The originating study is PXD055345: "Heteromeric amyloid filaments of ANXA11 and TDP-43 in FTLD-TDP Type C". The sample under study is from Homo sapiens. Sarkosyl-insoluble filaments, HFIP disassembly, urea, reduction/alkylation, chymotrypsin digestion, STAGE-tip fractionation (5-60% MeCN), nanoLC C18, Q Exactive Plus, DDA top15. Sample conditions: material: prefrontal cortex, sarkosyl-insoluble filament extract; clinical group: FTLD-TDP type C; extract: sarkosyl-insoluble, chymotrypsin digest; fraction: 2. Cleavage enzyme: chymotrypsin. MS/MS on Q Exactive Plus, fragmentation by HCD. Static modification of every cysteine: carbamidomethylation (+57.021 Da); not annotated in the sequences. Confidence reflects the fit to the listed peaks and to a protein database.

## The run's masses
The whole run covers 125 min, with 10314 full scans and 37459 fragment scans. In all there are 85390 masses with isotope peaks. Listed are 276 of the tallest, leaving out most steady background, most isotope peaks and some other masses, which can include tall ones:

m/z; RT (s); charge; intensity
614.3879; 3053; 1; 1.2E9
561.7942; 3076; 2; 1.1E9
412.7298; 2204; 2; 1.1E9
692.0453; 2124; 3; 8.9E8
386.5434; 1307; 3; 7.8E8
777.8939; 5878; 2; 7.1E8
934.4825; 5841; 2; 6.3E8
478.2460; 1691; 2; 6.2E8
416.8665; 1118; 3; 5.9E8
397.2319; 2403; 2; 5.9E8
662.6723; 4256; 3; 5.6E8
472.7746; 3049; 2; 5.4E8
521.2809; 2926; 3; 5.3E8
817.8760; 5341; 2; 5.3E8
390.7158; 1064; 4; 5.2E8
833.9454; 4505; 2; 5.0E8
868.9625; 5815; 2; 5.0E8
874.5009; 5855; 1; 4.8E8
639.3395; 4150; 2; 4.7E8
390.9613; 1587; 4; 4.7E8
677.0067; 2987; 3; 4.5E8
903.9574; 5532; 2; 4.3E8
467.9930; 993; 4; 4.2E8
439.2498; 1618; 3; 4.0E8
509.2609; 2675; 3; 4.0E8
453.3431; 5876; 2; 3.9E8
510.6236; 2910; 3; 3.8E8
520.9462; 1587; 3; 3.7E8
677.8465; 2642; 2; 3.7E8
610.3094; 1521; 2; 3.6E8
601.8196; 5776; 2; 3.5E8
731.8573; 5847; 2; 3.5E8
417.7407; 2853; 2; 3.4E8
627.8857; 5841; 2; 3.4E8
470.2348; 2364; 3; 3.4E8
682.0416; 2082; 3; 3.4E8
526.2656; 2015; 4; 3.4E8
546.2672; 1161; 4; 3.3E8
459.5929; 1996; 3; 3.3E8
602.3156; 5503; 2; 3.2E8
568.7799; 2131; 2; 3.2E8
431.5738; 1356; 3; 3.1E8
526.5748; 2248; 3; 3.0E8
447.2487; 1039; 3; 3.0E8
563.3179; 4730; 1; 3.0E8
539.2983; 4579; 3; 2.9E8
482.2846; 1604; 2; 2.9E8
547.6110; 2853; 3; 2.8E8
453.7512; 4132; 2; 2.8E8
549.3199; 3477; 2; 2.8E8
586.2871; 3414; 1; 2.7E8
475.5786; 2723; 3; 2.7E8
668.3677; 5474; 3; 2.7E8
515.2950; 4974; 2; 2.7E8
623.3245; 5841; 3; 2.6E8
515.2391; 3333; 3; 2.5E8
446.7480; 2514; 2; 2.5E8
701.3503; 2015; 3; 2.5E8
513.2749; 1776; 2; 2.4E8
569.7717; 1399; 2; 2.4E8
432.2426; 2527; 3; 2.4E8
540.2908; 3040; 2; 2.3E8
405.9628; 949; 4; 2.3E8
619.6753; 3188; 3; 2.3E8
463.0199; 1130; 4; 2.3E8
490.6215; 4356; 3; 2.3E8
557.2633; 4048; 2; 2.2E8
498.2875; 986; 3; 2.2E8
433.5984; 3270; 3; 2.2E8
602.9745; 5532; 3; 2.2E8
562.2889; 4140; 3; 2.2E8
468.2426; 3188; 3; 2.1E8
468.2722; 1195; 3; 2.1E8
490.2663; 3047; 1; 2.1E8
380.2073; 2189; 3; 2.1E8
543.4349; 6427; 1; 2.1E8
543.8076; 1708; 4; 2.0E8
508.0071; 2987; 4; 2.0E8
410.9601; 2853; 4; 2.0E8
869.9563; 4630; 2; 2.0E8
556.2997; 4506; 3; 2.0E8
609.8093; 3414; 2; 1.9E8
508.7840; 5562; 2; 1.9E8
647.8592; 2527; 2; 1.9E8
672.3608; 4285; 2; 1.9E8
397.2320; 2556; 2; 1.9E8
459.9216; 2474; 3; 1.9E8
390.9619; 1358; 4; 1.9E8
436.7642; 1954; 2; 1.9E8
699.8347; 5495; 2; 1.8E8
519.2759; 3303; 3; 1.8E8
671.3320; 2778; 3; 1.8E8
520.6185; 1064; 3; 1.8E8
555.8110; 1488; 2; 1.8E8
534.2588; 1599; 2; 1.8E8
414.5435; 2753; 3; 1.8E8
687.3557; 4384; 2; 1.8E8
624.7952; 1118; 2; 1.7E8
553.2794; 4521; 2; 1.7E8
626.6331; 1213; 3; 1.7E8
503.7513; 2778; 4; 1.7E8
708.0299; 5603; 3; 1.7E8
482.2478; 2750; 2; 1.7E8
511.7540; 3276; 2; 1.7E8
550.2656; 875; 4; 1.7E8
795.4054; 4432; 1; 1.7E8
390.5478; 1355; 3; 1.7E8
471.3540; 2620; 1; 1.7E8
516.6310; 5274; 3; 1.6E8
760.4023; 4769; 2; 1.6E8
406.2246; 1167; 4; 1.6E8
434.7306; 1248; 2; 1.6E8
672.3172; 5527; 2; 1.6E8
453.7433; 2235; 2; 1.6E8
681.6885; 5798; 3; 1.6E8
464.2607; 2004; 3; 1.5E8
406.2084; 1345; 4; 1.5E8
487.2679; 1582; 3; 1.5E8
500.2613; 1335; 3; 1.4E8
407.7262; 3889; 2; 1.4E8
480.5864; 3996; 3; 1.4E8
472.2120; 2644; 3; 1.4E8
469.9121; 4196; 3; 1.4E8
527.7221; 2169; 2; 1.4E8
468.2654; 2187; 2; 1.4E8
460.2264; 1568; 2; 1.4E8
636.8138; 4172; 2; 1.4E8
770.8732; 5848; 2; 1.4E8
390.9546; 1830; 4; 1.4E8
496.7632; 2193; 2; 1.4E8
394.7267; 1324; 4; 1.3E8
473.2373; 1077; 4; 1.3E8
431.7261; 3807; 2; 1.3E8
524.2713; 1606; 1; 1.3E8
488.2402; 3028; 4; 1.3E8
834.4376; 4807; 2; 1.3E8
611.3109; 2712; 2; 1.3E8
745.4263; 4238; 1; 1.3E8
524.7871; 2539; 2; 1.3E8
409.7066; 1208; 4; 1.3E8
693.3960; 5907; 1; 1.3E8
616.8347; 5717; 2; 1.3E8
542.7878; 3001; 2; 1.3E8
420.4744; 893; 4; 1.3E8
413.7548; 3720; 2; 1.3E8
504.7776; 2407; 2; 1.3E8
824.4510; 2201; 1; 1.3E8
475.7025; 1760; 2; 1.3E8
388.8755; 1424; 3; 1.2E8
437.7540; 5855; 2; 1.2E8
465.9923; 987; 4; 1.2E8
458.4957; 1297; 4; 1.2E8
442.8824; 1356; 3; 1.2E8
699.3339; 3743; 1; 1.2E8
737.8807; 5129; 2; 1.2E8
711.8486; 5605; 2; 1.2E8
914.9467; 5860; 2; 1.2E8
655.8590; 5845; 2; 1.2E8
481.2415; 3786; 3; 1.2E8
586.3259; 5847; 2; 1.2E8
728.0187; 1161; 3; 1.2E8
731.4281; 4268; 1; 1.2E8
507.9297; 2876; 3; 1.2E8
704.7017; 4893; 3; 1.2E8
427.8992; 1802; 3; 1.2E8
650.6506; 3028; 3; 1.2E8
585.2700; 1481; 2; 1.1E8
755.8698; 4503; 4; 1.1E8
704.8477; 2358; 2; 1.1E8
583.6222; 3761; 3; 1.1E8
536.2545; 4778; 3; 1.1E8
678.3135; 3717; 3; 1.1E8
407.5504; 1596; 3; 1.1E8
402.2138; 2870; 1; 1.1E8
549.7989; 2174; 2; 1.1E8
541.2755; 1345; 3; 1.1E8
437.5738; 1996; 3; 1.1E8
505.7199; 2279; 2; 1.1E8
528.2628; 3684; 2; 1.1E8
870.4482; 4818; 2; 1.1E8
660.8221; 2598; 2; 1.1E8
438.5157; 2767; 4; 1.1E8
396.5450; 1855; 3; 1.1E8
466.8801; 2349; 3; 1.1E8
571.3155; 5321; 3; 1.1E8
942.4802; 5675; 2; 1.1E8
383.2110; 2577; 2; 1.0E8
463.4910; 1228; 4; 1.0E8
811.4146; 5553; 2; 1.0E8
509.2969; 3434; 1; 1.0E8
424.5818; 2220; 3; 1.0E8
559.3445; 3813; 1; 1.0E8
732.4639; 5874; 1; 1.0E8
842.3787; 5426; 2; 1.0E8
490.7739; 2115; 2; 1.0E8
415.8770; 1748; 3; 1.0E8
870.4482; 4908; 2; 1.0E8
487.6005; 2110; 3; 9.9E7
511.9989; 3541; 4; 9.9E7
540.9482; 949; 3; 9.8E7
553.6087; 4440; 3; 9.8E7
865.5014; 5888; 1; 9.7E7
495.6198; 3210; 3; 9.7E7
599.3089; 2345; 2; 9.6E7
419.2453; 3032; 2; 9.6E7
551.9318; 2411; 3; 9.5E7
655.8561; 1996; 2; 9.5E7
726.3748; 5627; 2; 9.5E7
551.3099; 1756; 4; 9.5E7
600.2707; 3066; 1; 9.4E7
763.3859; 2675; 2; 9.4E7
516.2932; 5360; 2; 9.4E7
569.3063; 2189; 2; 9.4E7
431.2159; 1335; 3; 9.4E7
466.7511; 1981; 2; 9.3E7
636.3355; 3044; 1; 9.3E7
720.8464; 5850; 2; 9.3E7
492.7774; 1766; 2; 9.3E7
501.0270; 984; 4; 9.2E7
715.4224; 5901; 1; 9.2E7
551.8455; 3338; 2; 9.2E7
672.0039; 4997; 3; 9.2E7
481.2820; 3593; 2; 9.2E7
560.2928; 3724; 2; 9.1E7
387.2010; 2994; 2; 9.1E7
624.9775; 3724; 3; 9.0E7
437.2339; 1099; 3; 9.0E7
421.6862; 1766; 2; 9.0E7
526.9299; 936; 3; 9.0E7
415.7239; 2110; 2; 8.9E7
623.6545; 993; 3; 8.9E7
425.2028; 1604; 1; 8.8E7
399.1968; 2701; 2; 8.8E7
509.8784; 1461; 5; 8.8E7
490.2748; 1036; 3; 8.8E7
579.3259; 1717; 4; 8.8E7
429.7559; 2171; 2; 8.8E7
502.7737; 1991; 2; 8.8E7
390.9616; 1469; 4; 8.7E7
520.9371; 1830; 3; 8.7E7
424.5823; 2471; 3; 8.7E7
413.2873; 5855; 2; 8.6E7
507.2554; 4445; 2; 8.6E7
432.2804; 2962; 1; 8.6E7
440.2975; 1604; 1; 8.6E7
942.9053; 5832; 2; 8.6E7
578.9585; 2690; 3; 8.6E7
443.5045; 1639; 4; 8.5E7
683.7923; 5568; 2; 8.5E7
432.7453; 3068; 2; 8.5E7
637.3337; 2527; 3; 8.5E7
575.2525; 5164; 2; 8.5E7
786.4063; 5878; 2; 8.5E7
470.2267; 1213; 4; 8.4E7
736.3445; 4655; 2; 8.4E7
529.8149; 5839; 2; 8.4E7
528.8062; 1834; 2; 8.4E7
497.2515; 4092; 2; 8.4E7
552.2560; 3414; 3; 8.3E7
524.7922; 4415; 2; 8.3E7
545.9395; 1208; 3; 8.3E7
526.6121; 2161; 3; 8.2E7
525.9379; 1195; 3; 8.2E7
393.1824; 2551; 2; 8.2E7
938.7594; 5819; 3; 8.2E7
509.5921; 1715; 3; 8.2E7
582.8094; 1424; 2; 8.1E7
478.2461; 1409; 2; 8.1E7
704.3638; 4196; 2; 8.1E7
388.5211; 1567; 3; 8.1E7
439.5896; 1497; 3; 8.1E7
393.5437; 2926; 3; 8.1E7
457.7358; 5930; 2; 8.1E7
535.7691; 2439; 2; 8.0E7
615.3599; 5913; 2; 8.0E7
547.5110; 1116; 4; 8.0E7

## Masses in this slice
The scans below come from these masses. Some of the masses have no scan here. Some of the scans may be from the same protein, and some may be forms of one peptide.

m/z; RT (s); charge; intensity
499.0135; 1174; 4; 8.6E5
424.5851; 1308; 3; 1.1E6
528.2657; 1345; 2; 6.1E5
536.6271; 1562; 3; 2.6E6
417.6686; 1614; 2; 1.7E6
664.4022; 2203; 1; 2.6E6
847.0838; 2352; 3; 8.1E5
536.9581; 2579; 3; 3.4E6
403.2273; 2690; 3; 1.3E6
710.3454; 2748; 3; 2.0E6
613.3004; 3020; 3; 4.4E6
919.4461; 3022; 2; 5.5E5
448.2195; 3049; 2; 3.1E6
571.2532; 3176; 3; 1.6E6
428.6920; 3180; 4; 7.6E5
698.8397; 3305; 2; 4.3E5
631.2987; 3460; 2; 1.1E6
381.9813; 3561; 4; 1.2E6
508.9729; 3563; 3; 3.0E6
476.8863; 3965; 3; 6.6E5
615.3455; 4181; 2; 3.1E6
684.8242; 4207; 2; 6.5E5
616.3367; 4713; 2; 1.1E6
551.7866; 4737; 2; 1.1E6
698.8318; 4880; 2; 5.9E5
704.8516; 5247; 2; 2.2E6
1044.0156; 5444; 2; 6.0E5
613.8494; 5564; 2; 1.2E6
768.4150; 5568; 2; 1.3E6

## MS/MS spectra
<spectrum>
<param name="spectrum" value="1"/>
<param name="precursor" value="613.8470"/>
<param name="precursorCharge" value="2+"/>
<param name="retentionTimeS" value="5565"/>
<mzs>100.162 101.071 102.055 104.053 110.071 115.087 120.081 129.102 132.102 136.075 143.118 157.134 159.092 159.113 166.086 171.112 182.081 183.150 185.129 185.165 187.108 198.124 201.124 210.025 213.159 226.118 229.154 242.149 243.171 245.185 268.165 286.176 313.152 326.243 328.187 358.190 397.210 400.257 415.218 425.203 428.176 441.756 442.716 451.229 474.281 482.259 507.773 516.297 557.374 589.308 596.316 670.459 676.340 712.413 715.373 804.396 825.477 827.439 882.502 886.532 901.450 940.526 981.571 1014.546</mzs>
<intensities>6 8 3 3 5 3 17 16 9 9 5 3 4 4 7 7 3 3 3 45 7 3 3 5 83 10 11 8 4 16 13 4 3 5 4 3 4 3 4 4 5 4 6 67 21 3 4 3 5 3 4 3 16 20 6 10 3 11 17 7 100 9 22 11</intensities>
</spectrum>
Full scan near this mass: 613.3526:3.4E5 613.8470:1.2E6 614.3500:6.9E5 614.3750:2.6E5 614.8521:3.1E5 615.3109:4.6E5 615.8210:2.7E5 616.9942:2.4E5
Possible identities:
#1 VLIPQSDLRW | very high, 99%
Ions assigned: 101.07: imm Q; 159.09: imm W; 185.17: a_2; 198.12: internal-PQ-CO; 213.16: b_2; 226.12: internal-PQ; 313.15: internal-PQS; 326.24: b_3; 428.18: internal-PQSD; 442.72: y_7-NH3(2+); 451.23: y_7(2+); 474.28: y_3; 507.77: y_8(2+); 589.31: y_4; 676.34: y_5; 804.40: y_6; 901.45: y_7

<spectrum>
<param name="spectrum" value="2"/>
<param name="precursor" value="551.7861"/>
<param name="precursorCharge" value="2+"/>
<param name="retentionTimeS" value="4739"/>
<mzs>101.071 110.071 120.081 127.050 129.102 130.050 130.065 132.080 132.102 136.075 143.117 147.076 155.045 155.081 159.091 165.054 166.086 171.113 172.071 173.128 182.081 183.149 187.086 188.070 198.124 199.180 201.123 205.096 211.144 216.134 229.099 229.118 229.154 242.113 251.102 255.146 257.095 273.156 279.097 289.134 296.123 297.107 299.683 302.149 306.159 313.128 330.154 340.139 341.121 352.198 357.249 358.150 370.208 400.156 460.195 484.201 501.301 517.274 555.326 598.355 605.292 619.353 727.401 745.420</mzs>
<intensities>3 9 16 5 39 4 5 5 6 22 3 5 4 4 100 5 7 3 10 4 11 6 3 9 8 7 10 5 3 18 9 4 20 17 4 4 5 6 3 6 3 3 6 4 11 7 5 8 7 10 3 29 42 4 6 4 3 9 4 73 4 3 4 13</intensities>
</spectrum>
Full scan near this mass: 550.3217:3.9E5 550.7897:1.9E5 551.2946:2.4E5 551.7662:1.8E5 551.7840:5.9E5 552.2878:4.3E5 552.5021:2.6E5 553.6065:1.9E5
Possible identities:
#1 GNWFPGSKPL | very high, 99%
Ions assigned: 120.08: imm F; 132.10: y_1; 155.05: b_2-NH3; 155.08: internal-PG; 159.09: imm W; 172.07: b_2; 198.12: internal-SK-H2O; 211.14: y_2-H2O; 216.13: internal-SK; 229.15: y_2; 242.11: internal-PGS; 255.15: internal-GSK-H2O; 273.16: internal-GSK; 299.68: y_6(2+); 302.15: internal-FPG; 330.15: a_3; 340.14: b_3-H2O; 341.12: b_3-NH3; 357.25: y_3; 358.15: b_3; 370.21: internal-PGSK; 501.30: y_5; 598.36: y_6; 745.42: y_7

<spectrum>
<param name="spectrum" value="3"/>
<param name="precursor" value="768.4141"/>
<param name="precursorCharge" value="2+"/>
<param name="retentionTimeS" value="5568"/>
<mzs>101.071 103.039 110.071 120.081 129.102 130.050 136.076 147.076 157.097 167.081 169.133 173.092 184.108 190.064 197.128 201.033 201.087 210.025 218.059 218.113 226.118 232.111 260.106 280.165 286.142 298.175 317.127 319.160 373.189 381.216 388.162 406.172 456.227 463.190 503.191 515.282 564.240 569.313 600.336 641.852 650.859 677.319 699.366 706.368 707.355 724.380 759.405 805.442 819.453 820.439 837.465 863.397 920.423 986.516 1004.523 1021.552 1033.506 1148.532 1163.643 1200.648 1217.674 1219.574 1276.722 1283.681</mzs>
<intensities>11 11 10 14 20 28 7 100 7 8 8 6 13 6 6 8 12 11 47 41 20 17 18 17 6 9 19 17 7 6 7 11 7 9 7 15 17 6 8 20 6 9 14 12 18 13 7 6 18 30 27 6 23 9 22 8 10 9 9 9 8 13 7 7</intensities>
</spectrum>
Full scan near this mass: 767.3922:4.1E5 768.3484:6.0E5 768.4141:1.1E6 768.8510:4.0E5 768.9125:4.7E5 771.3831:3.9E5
Possible identities:
#1 QMITIHLPSPVTAQ | very high, 99%
Ions assigned: 101.07: a_1; 110.07: imm H; 130.05: y_1-NH3; 147.08: y_1; 169.13: internal-PV-CO; 173.09: internal-TA; 197.13: internal-PV; 201.09: y_2-NH3; 218.11: y_2; 232.11: a_2; 260.11: b_2; 280.17: internal-LPS-H2O; 298.18: internal-LPS; 319.16: y_3; 373.19: b_3; 381.22: internal-PSPV; 456.23: b_4-H2O; 515.28: y_5; 569.31: b_5-H2O; 600.34: b_11-H2O(2+); 650.86: b_12-H2O(2+); 699.37: y_7; 706.37: b_6-H2O; 707.36: b_6-NH3; 724.38: b_6; 759.41: p-H2O(2+); 819.45: b_7-H2O; 820.44: b_7-NH3; 837.47: b_7; 1004.52: b_9-NH3; 1021.55: b_9; 1163.64: y_11; 1200.65: b_11-NH3; 1217.67: b_11; 1276.72: y_12

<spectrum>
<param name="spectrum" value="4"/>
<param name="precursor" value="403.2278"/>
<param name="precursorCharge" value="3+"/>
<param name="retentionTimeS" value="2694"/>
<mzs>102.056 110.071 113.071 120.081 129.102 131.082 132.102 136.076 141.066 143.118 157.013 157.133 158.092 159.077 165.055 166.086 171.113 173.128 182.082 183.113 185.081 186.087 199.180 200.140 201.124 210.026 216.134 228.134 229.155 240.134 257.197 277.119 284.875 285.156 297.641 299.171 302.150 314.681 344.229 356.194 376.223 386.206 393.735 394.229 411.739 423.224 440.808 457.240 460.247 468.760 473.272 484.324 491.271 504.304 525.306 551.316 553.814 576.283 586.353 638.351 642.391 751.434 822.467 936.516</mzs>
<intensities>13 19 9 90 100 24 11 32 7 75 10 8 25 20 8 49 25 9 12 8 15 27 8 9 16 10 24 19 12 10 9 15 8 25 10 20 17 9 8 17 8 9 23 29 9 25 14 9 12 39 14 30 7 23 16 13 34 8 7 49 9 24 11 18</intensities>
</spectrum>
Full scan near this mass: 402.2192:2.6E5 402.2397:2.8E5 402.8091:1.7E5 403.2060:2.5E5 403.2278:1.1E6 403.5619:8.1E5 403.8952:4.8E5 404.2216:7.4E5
Possible identities:
#1 TGINAISKKEF | very high, 99%
Ions assigned: 102.06: imm E; 120.08: imm F; 131.08: a_2; 141.07: b_2-H2O; 159.08: b_2; 166.09: y_1; 277.12: y_2-H2O; 285.16: internal-GIN; 299.17: internal-INA; 344.23: internal-SKK; 356.19: internal-GINA; 376.22: y_6(2+); 386.21: b_4; 411.74: y_7(2+); 423.22: y_3; 457.24: b_5; 460.25: y_8-NH3(2+); 468.76: y_8(2+); 473.27: internal-SKKE; 525.31: y_9(2+); 551.32: y_4; 553.81: y_10(2+); 638.35: y_5; 751.43: y_6; 822.47: y_7; 936.52: y_8

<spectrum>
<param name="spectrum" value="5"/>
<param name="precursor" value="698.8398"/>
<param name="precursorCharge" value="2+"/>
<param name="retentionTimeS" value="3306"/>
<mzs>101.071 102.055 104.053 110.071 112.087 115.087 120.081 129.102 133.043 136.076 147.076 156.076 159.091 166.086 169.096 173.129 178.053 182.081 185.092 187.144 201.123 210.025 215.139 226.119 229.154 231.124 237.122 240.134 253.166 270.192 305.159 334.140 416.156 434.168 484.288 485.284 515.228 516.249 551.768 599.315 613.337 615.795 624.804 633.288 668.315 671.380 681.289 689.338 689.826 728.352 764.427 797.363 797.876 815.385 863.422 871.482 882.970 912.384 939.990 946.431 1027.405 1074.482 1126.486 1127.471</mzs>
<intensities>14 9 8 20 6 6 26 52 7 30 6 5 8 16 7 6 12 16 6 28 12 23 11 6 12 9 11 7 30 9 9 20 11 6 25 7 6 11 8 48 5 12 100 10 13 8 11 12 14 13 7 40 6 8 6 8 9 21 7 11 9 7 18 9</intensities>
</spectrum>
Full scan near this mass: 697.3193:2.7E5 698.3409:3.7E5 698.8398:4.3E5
Possible identities:
#1 LRVDDESMQRF isolated at M+1 | very high, 99%
Ions assigned: 101.07: imm Q; 102.06: imm E; 104.05: imm M; 112.09: imm R-NH3; 120.08: imm F; 166.09: y_1; 253.17: b_2-NH3; 270.19: b_2; 305.16: y_2-NH3; 484.29: b_4; 599.32: b_5; 615.80: b_10(2+); 633.29: y_10-NH3(2+); 668.32: y_5; 689.34: p-H2O(2+); 689.83: p-NH3(2+); 728.35: b_6; 797.36: y_6; 815.39: b_7; 912.38: y_7; 946.43: b_8; 1027.41: y_8; 1074.48: b_9; 1126.49: y_9

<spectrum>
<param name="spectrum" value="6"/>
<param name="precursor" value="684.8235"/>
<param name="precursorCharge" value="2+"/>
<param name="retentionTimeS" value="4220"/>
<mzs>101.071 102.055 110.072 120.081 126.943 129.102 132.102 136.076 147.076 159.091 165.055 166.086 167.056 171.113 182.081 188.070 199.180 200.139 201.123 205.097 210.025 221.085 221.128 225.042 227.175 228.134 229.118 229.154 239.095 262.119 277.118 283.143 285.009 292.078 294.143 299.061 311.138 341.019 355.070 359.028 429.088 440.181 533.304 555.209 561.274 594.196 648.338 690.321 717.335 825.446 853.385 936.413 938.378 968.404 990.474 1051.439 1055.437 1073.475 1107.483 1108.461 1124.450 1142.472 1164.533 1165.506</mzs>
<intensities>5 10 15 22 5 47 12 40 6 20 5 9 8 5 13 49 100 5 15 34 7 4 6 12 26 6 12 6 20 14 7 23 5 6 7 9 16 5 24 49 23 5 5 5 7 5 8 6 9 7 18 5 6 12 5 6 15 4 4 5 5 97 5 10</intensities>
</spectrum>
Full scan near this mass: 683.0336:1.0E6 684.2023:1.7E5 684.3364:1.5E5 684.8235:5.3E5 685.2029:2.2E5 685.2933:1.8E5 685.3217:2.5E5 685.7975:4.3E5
Possible identities:
#1 LISSDYERAEW | very high, 99%
Ions assigned: 102.06: imm E; 136.08: imm Y; 159.09: imm W; 199.18: a_2; 205.10: y_1; 227.18: b_2; 561.27: y_4; 690.32: y_5; 853.39: y_6; 968.40: y_7; 1055.44: y_8; 1124.45: y_9-H2O; 1142.47: y_9; 1164.53: b_10

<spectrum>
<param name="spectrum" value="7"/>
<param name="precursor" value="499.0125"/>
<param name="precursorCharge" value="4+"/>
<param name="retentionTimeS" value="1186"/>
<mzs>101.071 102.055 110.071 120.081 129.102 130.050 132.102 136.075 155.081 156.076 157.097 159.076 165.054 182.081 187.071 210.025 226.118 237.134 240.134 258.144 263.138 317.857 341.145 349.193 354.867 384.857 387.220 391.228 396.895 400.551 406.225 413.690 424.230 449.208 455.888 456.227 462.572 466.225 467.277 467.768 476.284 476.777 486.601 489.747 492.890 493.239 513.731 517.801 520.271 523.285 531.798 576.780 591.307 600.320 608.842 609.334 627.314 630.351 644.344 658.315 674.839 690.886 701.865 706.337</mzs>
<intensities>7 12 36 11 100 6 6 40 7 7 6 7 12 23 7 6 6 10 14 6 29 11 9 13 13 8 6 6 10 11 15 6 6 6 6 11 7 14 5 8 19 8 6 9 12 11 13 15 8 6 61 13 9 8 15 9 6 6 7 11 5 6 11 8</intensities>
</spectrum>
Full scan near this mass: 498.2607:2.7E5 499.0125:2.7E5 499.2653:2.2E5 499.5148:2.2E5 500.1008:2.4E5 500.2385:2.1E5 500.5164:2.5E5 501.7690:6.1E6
Possible identities:
#1 ERIRKGHGQPGADAEKPF | very high, 99%
Ions assigned: 101.07: imm Q; 102.06: a_1; 110.07: imm H; 120.08: imm F; 226.12: internal-PGA; 263.14: y_2; 341.15: internal-PGAD; 354.87: b_9(3+); 387.22: b_10(3+); 391.23: y_3; 406.23: b_11(3+); 466.23: y_9(2+); 467.77: b_8(2+); 520.27: y_4; 523.29: b_9-NH3(2+); 531.80: b_9(2+); 591.31: y_5; 600.32: b_11-NH3(2+); 608.84: b_11(2+); 644.34: b_12(2+); 701.87: b_13(2+); 706.34: y_6

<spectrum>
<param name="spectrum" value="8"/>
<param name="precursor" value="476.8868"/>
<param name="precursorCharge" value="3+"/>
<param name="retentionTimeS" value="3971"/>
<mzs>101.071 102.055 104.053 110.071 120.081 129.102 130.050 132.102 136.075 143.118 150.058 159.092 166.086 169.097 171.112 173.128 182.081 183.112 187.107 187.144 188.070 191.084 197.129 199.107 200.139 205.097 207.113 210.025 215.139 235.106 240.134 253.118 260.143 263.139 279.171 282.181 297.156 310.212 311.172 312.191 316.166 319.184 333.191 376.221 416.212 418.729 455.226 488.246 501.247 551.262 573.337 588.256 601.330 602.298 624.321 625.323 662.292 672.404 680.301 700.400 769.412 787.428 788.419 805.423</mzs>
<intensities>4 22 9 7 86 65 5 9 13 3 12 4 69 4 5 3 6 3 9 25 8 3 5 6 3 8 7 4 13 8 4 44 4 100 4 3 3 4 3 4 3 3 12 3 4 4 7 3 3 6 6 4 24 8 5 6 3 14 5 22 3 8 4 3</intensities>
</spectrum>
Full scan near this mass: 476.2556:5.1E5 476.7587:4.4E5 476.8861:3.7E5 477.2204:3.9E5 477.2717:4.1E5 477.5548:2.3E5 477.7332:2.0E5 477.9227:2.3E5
Possible identities:
#1 EKASGFEESMKW | high, 90%
Ions assigned: 102.06: a_1; 104.05: imm M; 120.08: imm F; 159.09: imm W; 205.10: y_1; 240.13: b_2-H2O; 311.17: b_3-H2O; 316.17: y_2-NH3; 333.19: y_2; 416.21: b_4; 455.23: b_5-H2O; 551.26: y_4; 602.30: b_6-H2O; 662.29: y_5-H2O; 680.30: y_5

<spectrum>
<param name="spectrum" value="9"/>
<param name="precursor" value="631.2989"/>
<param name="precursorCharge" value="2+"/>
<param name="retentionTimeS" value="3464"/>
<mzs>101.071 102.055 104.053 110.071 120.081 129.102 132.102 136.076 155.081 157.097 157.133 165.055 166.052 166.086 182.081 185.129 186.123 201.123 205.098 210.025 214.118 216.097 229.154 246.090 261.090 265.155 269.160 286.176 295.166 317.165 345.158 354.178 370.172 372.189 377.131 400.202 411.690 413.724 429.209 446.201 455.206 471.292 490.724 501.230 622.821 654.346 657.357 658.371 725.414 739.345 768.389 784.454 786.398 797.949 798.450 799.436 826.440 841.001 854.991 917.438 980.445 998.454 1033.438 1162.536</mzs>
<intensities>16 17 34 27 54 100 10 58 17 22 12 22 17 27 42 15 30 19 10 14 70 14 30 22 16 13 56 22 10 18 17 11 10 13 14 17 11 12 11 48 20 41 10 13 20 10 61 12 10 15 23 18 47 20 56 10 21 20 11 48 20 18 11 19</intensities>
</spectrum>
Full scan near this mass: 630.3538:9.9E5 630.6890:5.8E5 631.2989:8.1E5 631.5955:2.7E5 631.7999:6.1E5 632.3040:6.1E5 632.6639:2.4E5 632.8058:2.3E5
Possible identities:
#1 VGGMMEGEGKGPL | very high, 99%
Ions assigned: 102.06: imm E; 104.05: imm M; 129.10: a_2; 132.10: y_1; 157.10: b_2; 186.12: a_3; 214.12: b_3; 229.15: y_2; 246.09: internal-GGM; 286.18: y_3; 317.17: a_4; 345.16: b_4; 372.19: internal-GEGK; 377.13: internal-GGMM; 471.29: y_5; 657.36: y_7; 768.39: y_8-H2O; 786.40: y_8; 917.44: y_9; 1033.44: b_11

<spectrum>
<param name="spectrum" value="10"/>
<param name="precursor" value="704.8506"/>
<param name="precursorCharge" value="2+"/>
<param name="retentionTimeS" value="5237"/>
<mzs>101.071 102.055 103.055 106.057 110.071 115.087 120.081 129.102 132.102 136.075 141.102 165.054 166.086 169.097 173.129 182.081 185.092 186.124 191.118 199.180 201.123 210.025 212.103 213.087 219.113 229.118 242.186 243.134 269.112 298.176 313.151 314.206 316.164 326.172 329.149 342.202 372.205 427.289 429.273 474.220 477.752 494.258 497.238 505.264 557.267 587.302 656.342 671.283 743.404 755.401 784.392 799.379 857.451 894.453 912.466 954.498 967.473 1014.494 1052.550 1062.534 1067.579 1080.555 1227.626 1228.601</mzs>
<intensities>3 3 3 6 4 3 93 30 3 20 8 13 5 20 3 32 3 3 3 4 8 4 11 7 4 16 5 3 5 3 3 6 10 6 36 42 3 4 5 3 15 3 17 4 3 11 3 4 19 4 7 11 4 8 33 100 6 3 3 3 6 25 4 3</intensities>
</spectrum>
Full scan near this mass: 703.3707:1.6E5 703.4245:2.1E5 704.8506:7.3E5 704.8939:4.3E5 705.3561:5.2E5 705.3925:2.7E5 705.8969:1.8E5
Possible identities:
#1 IKTEDPDLPAFY | very high, 98%
Ions assigned: 102.06: imm E; 120.08: imm F; 136.08: imm Y; 141.10: internal-PA-CO; 169.10: internal-PA; 182.08: y_1; 185.09: internal-DP-CO; 191.12: internal-AF-CO; 201.12: internal-DL-CO; 213.09: internal-DP; 219.11: internal-AF; 229.12: internal-DL; 242.19: b_2; 316.16: internal-PAF; 326.17: internal-PDL; 329.15: y_2; 474.22: internal-KTED; 494.26: internal-PDLPA; 497.24: y_4; 505.26: b_9(2+); 587.30: b_5; 799.38: b_7; 894.45: b_8-H2O; 912.47: b_8; 1080.56: b_10; 1227.63: b_11

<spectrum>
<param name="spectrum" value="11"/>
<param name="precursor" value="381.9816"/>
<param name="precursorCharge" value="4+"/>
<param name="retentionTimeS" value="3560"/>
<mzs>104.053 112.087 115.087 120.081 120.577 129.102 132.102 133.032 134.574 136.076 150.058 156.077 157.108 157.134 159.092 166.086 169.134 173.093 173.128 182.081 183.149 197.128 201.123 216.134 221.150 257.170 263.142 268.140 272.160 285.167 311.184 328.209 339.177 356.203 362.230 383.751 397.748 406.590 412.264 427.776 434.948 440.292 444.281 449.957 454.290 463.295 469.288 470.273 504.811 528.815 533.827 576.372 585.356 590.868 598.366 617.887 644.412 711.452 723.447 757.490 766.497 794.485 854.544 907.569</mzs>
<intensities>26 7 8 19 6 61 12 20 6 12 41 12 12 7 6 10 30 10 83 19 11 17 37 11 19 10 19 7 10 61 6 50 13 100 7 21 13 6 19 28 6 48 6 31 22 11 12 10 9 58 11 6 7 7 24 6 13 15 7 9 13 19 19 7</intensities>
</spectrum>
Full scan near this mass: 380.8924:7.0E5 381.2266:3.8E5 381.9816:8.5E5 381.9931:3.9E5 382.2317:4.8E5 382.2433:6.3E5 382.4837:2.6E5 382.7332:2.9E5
Possible identities:
#1 RQAIAERIKPVLM | very high, 99%
Ions assigned: 104.05: imm M; 112.09: imm R-NH3; 134.57: b_2-NH3(2+); 150.06: y_1; 257.17: a_2; 263.14: y_2; 268.14: b_2-NH3; 285.17: b_2; 328.21: a_3; 339.18: b_3-NH3; 356.20: b_3; 469.29: b_4; 470.27: internal-IAER; 528.82: y_9(2+); 533.83: b_9(2+); 585.36: y_10(2+)

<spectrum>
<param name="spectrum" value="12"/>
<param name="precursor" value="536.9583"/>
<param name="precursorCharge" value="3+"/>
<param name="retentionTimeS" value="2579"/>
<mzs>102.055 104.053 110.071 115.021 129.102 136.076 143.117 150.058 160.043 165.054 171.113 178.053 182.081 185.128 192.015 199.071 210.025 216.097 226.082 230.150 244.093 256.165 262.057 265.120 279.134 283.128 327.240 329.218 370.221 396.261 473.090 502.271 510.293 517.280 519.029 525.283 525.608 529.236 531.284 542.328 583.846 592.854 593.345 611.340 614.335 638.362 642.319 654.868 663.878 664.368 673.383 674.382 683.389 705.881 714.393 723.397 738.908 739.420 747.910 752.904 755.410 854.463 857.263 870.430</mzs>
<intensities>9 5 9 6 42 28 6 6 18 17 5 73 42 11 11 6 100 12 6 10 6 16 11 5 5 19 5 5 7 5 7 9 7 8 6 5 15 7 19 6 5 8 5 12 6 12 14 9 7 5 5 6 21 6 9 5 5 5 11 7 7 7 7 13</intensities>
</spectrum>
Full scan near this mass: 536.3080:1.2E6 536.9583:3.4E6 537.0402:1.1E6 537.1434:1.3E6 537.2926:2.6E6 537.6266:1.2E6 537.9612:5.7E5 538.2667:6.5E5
Possible identities:
#1 NEERLIDKTKVTY | very high, 99%
Ions assigned: 102.06: imm E; 136.08: imm Y; 182.08: y_1; 216.10: a_2; 226.08: b_2-H2O; 244.09: b_2; 265.12: b_4(2+); 283.13: y_2; 329.22: internal-TKV; 370.22: y_6(2+); 510.29: y_4; 529.24: b_4; 531.28: p-NH3(3+); 611.34: y_5; 614.34: b_10(2+); 642.32: b_5; 654.87: b_11-H2O(2+); 663.88: b_11(2+); 674.38: y_11-H2O(2+); 683.39: y_11(2+); 705.88: b_12-NH3(2+); 714.39: b_12(2+); 738.91: y_12-H2O(2+); 747.91: y_12(2+); 755.41: b_6; 854.46: y_7; 870.43: b_7

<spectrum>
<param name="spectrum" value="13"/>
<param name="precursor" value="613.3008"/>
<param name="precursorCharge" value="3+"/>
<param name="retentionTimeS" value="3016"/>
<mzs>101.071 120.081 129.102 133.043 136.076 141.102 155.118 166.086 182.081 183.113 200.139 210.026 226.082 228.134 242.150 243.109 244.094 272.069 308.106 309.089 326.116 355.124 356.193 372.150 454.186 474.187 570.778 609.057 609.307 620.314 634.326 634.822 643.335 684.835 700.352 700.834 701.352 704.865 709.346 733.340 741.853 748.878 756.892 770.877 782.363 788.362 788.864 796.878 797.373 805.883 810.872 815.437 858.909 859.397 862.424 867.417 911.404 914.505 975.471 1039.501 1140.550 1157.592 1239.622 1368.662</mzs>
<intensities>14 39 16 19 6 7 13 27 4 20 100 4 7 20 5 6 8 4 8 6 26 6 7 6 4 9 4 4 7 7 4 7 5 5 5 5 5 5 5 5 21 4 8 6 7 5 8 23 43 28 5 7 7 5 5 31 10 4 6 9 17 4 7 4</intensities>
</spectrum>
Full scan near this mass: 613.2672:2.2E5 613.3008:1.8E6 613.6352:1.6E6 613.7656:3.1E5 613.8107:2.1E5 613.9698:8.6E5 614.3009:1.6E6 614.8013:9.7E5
Possible identities:
#1 NLQNEVTKERTAQCF | very high, 99%
Ions assigned: 101.07: imm Q; 120.08: imm F; 133.04: imm C(cam); 166.09: y_1; 200.14: a_2; 226.08: internal-NE-H2O; 228.13: b_2; 242.15: internal-LQ; 243.11: internal-QN; 244.09: internal-NE; 308.11: y_2-H2O; 326.12: y_2; 356.19: b_3; 372.15: internal-QNE; 570.78: y_9(2+); 620.31: y_10(2+); 684.84: y_11(2+); 733.34: y_12-NH3(2+); 741.85: y_12(2+); 756.89: b_13(2+); 782.36: y_6; 796.88: y_13-H2O(2+); 797.37: y_13-NH3(2+); 805.88: y_13(2+); 862.42: y_14(2+); 911.40: y_7; 1039.50: y_8; 1140.55: y_9; 1239.62: y_10; 1368.66: y_11

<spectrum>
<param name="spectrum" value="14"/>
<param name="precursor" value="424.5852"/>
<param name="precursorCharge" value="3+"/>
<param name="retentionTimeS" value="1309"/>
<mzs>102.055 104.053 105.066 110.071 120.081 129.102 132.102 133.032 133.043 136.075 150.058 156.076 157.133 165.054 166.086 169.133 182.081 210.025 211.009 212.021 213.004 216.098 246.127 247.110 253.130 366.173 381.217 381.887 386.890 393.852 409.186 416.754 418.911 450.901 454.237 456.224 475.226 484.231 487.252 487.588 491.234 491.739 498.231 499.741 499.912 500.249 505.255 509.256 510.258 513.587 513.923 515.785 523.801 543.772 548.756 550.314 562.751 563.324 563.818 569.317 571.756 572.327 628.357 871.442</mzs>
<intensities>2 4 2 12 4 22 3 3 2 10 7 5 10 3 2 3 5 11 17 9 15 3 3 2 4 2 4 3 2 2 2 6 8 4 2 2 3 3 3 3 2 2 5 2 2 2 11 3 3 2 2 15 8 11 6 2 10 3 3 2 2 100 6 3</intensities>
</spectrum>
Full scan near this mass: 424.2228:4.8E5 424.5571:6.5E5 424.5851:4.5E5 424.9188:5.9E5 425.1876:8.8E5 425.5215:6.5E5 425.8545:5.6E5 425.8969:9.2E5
Possible identities:
#1 KPVDRVTRSTL | high, 90%
Ions assigned: 105.07: b_2-NH3(2+); 132.10: y_1; 381.89: y_10(3+); 416.75: y_7(2+); 418.91: p-NH3(3+); 523.80: y_9(2+); 563.32: y_10-H2O(2+); 563.82: y_10-NH3(2+); 572.33: y_10(2+)

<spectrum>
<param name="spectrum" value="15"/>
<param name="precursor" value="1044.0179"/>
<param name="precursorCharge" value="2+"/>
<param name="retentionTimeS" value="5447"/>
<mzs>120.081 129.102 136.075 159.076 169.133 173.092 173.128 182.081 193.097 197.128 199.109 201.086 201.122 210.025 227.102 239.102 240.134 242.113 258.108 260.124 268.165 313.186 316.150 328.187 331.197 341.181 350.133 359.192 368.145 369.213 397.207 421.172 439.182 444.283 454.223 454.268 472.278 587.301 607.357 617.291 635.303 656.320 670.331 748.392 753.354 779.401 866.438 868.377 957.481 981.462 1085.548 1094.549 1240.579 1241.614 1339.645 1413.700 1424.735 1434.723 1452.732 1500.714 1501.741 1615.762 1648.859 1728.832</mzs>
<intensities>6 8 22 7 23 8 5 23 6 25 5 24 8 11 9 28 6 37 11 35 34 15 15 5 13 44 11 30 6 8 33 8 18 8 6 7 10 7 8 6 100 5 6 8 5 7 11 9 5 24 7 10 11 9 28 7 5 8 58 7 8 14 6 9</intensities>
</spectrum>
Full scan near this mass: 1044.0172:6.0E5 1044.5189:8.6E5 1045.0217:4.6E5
Possible identities:
#1 TGTVIDSGDGVTHVIPVAEGY | very high, 99%
Ions assigned: 136.08: imm Y; 159.08: b_2; 169.13: internal-PV-CO; 173.09: internal-AE-CO; 173.13: internal-TV-CO; 182.08: y_1; 197.13: internal-PV; 201.09: internal-AE; 201.12: internal-TV; 239.10: y_2; 242.11: b_3-H2O; 258.11: internal-AEG; 260.12: b_3; 268.17: internal-PVA; 316.15: internal-IDS; 328.19: internal-VID; 331.20: a_4; 341.18: b_4-H2O; 350.13: y_3-H2O; 359.19: b_4; 368.15: y_3; 397.21: internal-PVAE; 421.17: y_4-H2O; 439.18: y_4; 444.28: a_5; 454.27: b_5-H2O; 472.28: b_5; 587.30: b_6; 617.29: y_6-H2O; 635.30: y_6; 656.32: b_7-H2O; 670.33: b_14(2+); 748.39: y_7; 1085.55: y_10; 1240.58: b_13; 1339.65: b_14; 1413.70: y_14; 1424.74: a_15; 1434.72: b_15-H2O; 1452.73: b_15; 1500.71: y_15; 1615.76: y_16; 1648.86: b_17; 1728.83: y_17

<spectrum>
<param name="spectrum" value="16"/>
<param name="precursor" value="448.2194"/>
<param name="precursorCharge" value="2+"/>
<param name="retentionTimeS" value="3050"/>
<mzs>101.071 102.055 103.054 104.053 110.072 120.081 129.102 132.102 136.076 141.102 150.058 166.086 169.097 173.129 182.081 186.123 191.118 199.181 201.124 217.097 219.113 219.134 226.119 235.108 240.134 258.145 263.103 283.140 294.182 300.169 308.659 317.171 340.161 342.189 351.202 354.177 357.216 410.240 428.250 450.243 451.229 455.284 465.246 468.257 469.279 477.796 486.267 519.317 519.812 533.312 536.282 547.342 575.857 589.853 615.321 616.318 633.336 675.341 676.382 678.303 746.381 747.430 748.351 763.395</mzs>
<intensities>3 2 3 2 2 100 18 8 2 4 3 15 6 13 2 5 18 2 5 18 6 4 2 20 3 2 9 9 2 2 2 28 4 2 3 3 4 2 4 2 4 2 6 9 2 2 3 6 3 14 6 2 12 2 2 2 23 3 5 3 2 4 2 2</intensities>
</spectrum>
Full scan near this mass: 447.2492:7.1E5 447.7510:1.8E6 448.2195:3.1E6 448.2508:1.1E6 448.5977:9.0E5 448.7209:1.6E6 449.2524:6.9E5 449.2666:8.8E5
Possible identities:
#1 FDPANGKF | very high, 99%
Ions assigned: 120.08: imm F; 141.10: internal-PA-CO; 166.09: y_1; 169.10: internal-PA; 186.12: internal-GK; 235.11: a_2; 263.10: b_2; 283.14: internal-PAN; 294.18: y_2; 300.17: internal-NGK; 308.66: y_6-NH3(2+); 317.17: y_6(2+); 340.16: internal-PANG; 351.20: y_3; 465.25: y_4; 468.26: internal-PANGK; 536.28: y_5; 633.34: y_6

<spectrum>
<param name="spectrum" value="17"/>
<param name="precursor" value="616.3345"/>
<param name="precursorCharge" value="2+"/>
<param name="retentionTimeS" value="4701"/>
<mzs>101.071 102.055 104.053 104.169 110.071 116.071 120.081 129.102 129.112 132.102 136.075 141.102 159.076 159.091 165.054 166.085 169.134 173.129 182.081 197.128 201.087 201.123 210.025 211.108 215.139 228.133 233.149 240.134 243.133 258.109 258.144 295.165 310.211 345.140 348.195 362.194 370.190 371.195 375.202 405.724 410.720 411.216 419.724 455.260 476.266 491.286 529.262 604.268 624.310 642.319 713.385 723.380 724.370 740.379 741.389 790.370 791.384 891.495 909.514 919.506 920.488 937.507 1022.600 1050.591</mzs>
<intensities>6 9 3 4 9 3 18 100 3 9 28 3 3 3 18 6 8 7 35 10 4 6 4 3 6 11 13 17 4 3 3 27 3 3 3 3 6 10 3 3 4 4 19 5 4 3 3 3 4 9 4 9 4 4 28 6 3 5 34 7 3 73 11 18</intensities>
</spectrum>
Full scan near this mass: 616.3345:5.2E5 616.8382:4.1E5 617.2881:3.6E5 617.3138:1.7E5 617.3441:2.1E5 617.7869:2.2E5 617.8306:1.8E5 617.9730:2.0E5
Possible identities:
#1 EQIRDVPVLY | very high, 99%
Ions assigned: 101.07: imm Q; 102.06: a_1; 129.11: imm R; 136.08: imm Y; 169.13: internal-VP-CO; 182.08: y_1; 197.13: internal-VP; 258.11: b_2; 295.17: y_2; 310.21: internal-PVL; 362.19: b_6-H2O(2+); 371.20: b_3; 410.72: b_7-H2O(2+); 419.72: b_7(2+); 491.29: y_4; 624.31: b_5-H2O; 642.32: b_5; 723.38: b_6-H2O; 741.39: b_6; 909.51: a_8; 919.51: b_8-H2O; 920.49: b_8-NH3; 937.51: b_8; 1022.60: a_9; 1050.59: b_9

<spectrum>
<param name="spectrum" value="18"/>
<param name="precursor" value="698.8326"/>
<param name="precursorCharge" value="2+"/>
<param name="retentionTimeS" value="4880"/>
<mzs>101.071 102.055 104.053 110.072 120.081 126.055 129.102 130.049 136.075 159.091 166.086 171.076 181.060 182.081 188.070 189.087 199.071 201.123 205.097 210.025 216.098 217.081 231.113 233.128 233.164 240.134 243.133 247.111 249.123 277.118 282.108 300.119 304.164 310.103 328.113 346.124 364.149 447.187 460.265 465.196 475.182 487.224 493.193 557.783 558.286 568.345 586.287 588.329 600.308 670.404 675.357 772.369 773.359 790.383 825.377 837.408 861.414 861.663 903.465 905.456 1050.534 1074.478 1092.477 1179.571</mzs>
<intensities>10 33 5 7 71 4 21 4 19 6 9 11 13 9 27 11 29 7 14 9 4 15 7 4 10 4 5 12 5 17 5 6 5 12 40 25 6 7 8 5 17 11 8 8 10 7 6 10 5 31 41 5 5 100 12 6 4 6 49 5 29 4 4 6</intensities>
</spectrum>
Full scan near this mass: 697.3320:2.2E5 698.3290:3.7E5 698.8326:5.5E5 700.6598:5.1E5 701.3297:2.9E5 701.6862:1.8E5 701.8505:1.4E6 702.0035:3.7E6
Possible identities:
#1 ESEFIDSQRVW isolated at M+1 | very high, 99%
Ions assigned: 101.07: imm Q; 102.06: a_1; 120.08: imm F; 159.09: imm W; 189.09: a_2; 199.07: b_2-H2O; 205.10: y_1; 216.10: internal-SQ; 217.08: b_2; 249.12: internal-EF-CO; 277.12: internal-EF; 304.16: y_2; 328.11: b_3-H2O; 346.12: b_3; 364.15: internal-SEF; 460.27: y_3; 465.20: a_4; 475.18: b_4-H2O; 487.22: internal-DSQR; 493.19: b_4; 588.33: y_4; 675.36: y_5; 772.37: y_6-H2O; 773.36: y_6-NH3; 790.38: y_6; 903.47: y_7; 1050.53: y_8; 1074.48: b_9-H2O; 1179.57: y_9

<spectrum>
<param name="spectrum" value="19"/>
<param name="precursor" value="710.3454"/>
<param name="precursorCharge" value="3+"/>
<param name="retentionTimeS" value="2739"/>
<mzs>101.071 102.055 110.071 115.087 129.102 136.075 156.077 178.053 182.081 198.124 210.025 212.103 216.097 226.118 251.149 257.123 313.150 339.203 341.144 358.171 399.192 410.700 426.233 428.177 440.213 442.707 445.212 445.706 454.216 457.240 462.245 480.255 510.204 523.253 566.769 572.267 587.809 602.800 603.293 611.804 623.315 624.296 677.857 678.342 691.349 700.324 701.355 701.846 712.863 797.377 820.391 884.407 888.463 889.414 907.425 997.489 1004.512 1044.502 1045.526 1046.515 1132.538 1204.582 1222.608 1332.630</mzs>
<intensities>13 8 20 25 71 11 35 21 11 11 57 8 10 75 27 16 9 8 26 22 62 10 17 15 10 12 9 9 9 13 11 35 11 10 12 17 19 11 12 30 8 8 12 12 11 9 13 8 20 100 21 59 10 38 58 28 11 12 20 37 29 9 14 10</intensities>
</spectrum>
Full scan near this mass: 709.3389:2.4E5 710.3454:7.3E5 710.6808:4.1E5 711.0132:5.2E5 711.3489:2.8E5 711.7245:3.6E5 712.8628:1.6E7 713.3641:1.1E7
Possible identities:
#1 IHTQPNESPQLSPQDVTTH | very high, 99%
Ions assigned: 101.07: imm Q; 102.06: imm E; 110.07: imm H; 156.08: y_1; 198.12: internal-QP-CO; 212.10: internal-PN; 226.12: internal-QP; 251.15: b_2; 257.12: y_2; 313.15: internal-SPQ; 339.20: internal-PQL; 341.14: internal-PNE; 358.17: y_3; 399.19: y_7(2+); 410.70: b_7(2+); 426.23: internal-SPQL; 428.18: internal-PNES; 440.21: internal-PQDV; 442.71: y_8(2+); 445.21: b_8-H2O(2+); 445.71: b_8-NH3(2+); 454.22: b_8(2+); 457.24: y_4; 462.25: b_4-H2O; 480.26: b_4; 566.77: b_10(2+); 572.27: y_5; 602.80: y_11-H2O(2+); 603.29: y_11-NH3(2+); 611.80: y_11(2+); 623.32: b_11(2+); 691.35: b_6; 700.32: y_6; 797.38: y_7; 820.39: b_7; 884.41: y_8; 889.41: y_16(2+); 907.43: b_8; 997.49: y_9; 1132.54: b_10; 1204.58: y_11-H2O; 1222.61: y_11

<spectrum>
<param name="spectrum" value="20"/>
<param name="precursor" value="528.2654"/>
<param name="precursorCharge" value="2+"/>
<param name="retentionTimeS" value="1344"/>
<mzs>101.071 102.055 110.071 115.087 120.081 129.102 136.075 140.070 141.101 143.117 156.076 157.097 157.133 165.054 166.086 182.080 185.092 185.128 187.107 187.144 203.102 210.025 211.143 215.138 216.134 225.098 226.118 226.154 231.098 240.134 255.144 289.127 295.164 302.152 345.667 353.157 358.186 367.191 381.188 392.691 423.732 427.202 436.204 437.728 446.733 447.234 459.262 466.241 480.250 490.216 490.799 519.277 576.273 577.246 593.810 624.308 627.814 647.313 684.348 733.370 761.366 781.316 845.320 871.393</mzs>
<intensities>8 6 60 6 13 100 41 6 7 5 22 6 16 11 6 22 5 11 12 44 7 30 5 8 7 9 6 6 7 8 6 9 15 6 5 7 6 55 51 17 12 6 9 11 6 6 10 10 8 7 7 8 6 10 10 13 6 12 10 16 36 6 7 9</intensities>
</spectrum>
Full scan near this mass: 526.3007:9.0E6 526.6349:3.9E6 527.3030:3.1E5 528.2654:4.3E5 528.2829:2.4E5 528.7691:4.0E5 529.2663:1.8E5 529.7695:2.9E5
Possible identities:
#1 LASHASGHLY | very high, 99%
Ions assigned: 110.07: imm H; 136.08: imm Y; 157.13: a_2; 182.08: y_1; 185.13: b_2; 295.16: y_2; 353.16: internal-HASG; 381.19: b_8(2+); 392.69: y_7(2+); 427.20: y_8-H2O(2+); 436.20: y_8(2+); 437.73: b_9(2+); 480.25: b_5; 576.27: y_5; 624.31: b_7; 647.31: y_6; 733.37: a_8; 761.37: b_8

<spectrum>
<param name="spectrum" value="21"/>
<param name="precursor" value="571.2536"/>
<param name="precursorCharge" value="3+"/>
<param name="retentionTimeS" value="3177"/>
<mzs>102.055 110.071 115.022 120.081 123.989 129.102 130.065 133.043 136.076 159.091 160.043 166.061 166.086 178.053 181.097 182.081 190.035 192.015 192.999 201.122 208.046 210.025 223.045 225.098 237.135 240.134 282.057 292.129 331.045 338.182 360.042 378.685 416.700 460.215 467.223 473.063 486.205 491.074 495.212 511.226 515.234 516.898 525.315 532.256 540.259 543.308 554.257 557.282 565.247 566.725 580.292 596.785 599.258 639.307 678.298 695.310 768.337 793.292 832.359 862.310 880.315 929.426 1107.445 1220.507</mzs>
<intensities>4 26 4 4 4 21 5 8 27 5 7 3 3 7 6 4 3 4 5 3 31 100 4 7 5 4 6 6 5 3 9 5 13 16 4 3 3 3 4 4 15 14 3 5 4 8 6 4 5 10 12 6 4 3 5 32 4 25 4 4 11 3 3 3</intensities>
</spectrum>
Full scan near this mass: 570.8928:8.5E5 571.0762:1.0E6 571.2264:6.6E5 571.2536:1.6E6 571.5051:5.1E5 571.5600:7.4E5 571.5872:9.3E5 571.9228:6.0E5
Possible identities:
#1 RWGDYDSHDIERY | very high, 99%
Ions assigned: 102.06: imm E; 110.07: imm H; 136.08: imm Y; 159.09: imm W; 182.08: y_1; 338.18: y_2; 416.70: y_6(2+); 460.22: y_7(2+); 467.22: y_3; 515.23: b_4; 565.25: p-H2O(3+); 566.73: b_9(2+); 599.26: y_9(2+); 678.30: b_5

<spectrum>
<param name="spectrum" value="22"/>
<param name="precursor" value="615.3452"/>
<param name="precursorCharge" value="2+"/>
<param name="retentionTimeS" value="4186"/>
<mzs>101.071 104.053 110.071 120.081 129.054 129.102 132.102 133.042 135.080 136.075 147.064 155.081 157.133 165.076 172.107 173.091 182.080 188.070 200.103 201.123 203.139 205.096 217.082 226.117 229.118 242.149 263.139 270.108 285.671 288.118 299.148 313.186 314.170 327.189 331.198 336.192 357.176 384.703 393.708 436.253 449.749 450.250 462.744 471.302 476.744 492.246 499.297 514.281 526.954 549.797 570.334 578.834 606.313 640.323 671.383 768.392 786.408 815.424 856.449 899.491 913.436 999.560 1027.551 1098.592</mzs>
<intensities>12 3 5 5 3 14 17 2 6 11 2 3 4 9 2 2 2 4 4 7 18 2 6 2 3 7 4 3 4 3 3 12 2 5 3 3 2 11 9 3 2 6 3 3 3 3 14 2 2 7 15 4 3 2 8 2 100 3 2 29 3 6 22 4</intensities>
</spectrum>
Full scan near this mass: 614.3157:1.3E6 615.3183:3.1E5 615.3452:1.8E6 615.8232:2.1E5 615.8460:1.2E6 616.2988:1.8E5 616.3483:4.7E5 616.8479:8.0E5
Possible identities:
#1 RVSGVATDIQAL | very high, 99%
Ions assigned: 101.07: imm Q; 132.10: y_1; 155.08: internal-AT-H2O; 172.11: internal-QA-CO; 173.09: internal-AT; 200.10: internal-QA; 201.12: internal-DI-CO; 203.14: y_2; 217.08: internal-TD; 229.12: internal-DI; 242.15: internal-IQ; 270.11: internal-ATD-H2O; 285.67: b_6(2+); 288.12: internal-ATD; 313.19: y_3-H2O; 314.17: y_3-NH3; 327.19: b_7-H2O(2+); 331.20: y_3; 336.19: b_7(2+); 357.18: internal-DIQ; 384.70: b_8-H2O(2+); 393.71: b_8(2+); 450.25: b_9(2+); 471.30: a_5; 499.30: b_5; 514.28: b_10(2+); 549.80: b_11(2+); 570.33: b_6; 671.38: b_7; 768.39: b_8-H2O; 786.41: b_8; 899.49: b_9; 999.56: a_10; 1027.55: b_10; 1098.59: b_11

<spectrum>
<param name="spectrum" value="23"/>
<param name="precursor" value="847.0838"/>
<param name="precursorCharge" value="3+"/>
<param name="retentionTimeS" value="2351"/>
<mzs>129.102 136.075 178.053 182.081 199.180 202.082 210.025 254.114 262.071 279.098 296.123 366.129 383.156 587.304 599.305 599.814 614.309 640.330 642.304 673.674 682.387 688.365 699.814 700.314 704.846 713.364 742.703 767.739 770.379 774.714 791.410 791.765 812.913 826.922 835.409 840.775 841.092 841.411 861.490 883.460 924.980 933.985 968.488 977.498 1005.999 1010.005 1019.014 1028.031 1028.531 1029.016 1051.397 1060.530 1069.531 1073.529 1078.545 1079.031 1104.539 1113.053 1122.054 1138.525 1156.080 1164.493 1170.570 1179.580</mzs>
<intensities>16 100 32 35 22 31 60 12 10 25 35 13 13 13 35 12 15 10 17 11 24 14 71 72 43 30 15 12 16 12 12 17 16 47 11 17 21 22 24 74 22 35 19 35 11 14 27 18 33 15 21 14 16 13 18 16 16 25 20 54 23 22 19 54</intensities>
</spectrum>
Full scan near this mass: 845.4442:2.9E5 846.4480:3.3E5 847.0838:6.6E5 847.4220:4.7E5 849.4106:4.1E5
Possible identities:
#1 TATQTRTVNKHGDEIITSTTSNY isolated at M+1 | high, 85%
#2 TATQTRTVNKHGDEIITSTTSN(deam)Y | very low, 5%
A deamidated peptide is hard to tell from a heavier isotope of the unmodified one.
Ions assigned under the best match: 136.08: imm Y; 182.08: y_1; 202.08: internal-SN; 279.10: y_2-NH3; 296.12: y_2; 366.13: y_3-NH3; 383.16: y_3; 770.38: b_14(2+); 826.92: b_15(2+); 883.46: b_16(2+); 924.98: b_17-H2O(2+); 933.99: b_17(2+); 968.49: b_18-H2O(2+); 977.50: b_18(2+); 1019.01: b_19-H2O(2+); 1028.03: b_19(2+); 1028.53: b_19(2+) isotope; 1069.53: b_20-H2O(2+); 1078.55: b_20(2+); 1113.05: b_21-H2O(2+); 1122.05: b_21(2+); 1170.57: b_22-NH3(2+)

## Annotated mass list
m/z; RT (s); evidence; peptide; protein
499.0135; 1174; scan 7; ERIRKGHGQPGADAEKPF; BCR
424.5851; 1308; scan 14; KPVDRVTRSTL; BCR
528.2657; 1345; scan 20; LASHASGHLY; DMWD
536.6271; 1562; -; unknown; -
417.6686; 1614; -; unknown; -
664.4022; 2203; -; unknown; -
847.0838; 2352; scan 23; TATQTRTVNKHGDEIITSTTSNY isolated at M+1; PRPF8
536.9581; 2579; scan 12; NEERLIDKTKVTY; DMWD
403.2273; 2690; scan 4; TGINAISKKEF; ACTR3
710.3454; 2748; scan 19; IHTQPNESPQLSPQDVTTH; PRPF8
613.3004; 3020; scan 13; NLQNEVTKERTAQCF; PRPF8
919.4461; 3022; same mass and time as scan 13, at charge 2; NLQNEVTKERTAQCF; PRPF8
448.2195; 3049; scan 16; FDPANGKF; EEF2
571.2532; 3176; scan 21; RWGDYDSHDIERY; PRPF8
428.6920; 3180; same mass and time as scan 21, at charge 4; RWGDYDSHDIERY; PRPF8
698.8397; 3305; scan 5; LRVDDESMQRF isolated at M+1; PRPF8
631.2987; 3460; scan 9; VGGMMEGEGKGPL; BCR
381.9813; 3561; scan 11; RQAIAERIKPVLM; EEF2
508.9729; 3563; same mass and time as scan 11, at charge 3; RQAIAERIKPVLM; EEF2
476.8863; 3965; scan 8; EKASGFEESMKW; PRPF8
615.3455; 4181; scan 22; RVSGVATDIQAL; BCR
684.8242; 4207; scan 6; LISSDYERAEW; BCR
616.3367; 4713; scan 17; EQIRDVPVLY; PRPF8
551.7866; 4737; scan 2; GNWFPGSKPL; PRPF8
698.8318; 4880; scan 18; ESEFIDSQRVW isolated at M+1; PRPF8
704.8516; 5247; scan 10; IKTEDPDLPAFY; PRPF8
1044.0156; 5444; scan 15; TGTVIDSGDGVTHVIPVAEGY; ACTR3
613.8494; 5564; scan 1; VLIPQSDLRW; PRPF8
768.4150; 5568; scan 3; QMITIHLPSPVTAQ; EEF2

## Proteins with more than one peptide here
- Scans 1, 2, 5, 8, 10, 13, 17, 18, 19, 21 and 23: 11 peptides of Pre-mRNA-processing-splicing factor 8 (PRPF8, Q6P2Q9). These scans cover residues 111-120, 340-351, 1215-1240, 1333-1342, 1376-1386, 1504-1515, 1667-1679, 1716-1725, 2040-2062 and 2178-2196 of its 2335 residues.
- Scans 3, 11 and 16: 3 peptides of Elongation factor 2 (EEF2, P13639). These scans cover residues 144-156, 266-273 and 352-365 of its 858 residues.
- Scans 4 and 15: 2 peptides of Actin-related protein 3 (ACTR3, P61158). These scans cover residues 164-184 and 257-267 of its 418 residues.
- Scans 6, 7, 9, 14 and 22: 5 peptides of Breakpoint cluster region protein (BCR, P11274). These scans cover residues 159-176, 284-296, 645-655, 847-857 and 1090-1101 of its 1271 residues.
- Scans 12 and 20: 2 peptides of Dystrophia myotonica WD repeat-containing protein (DMWD, Q09019). These scans cover residues 206-218 and 230-239 of its 674 residues.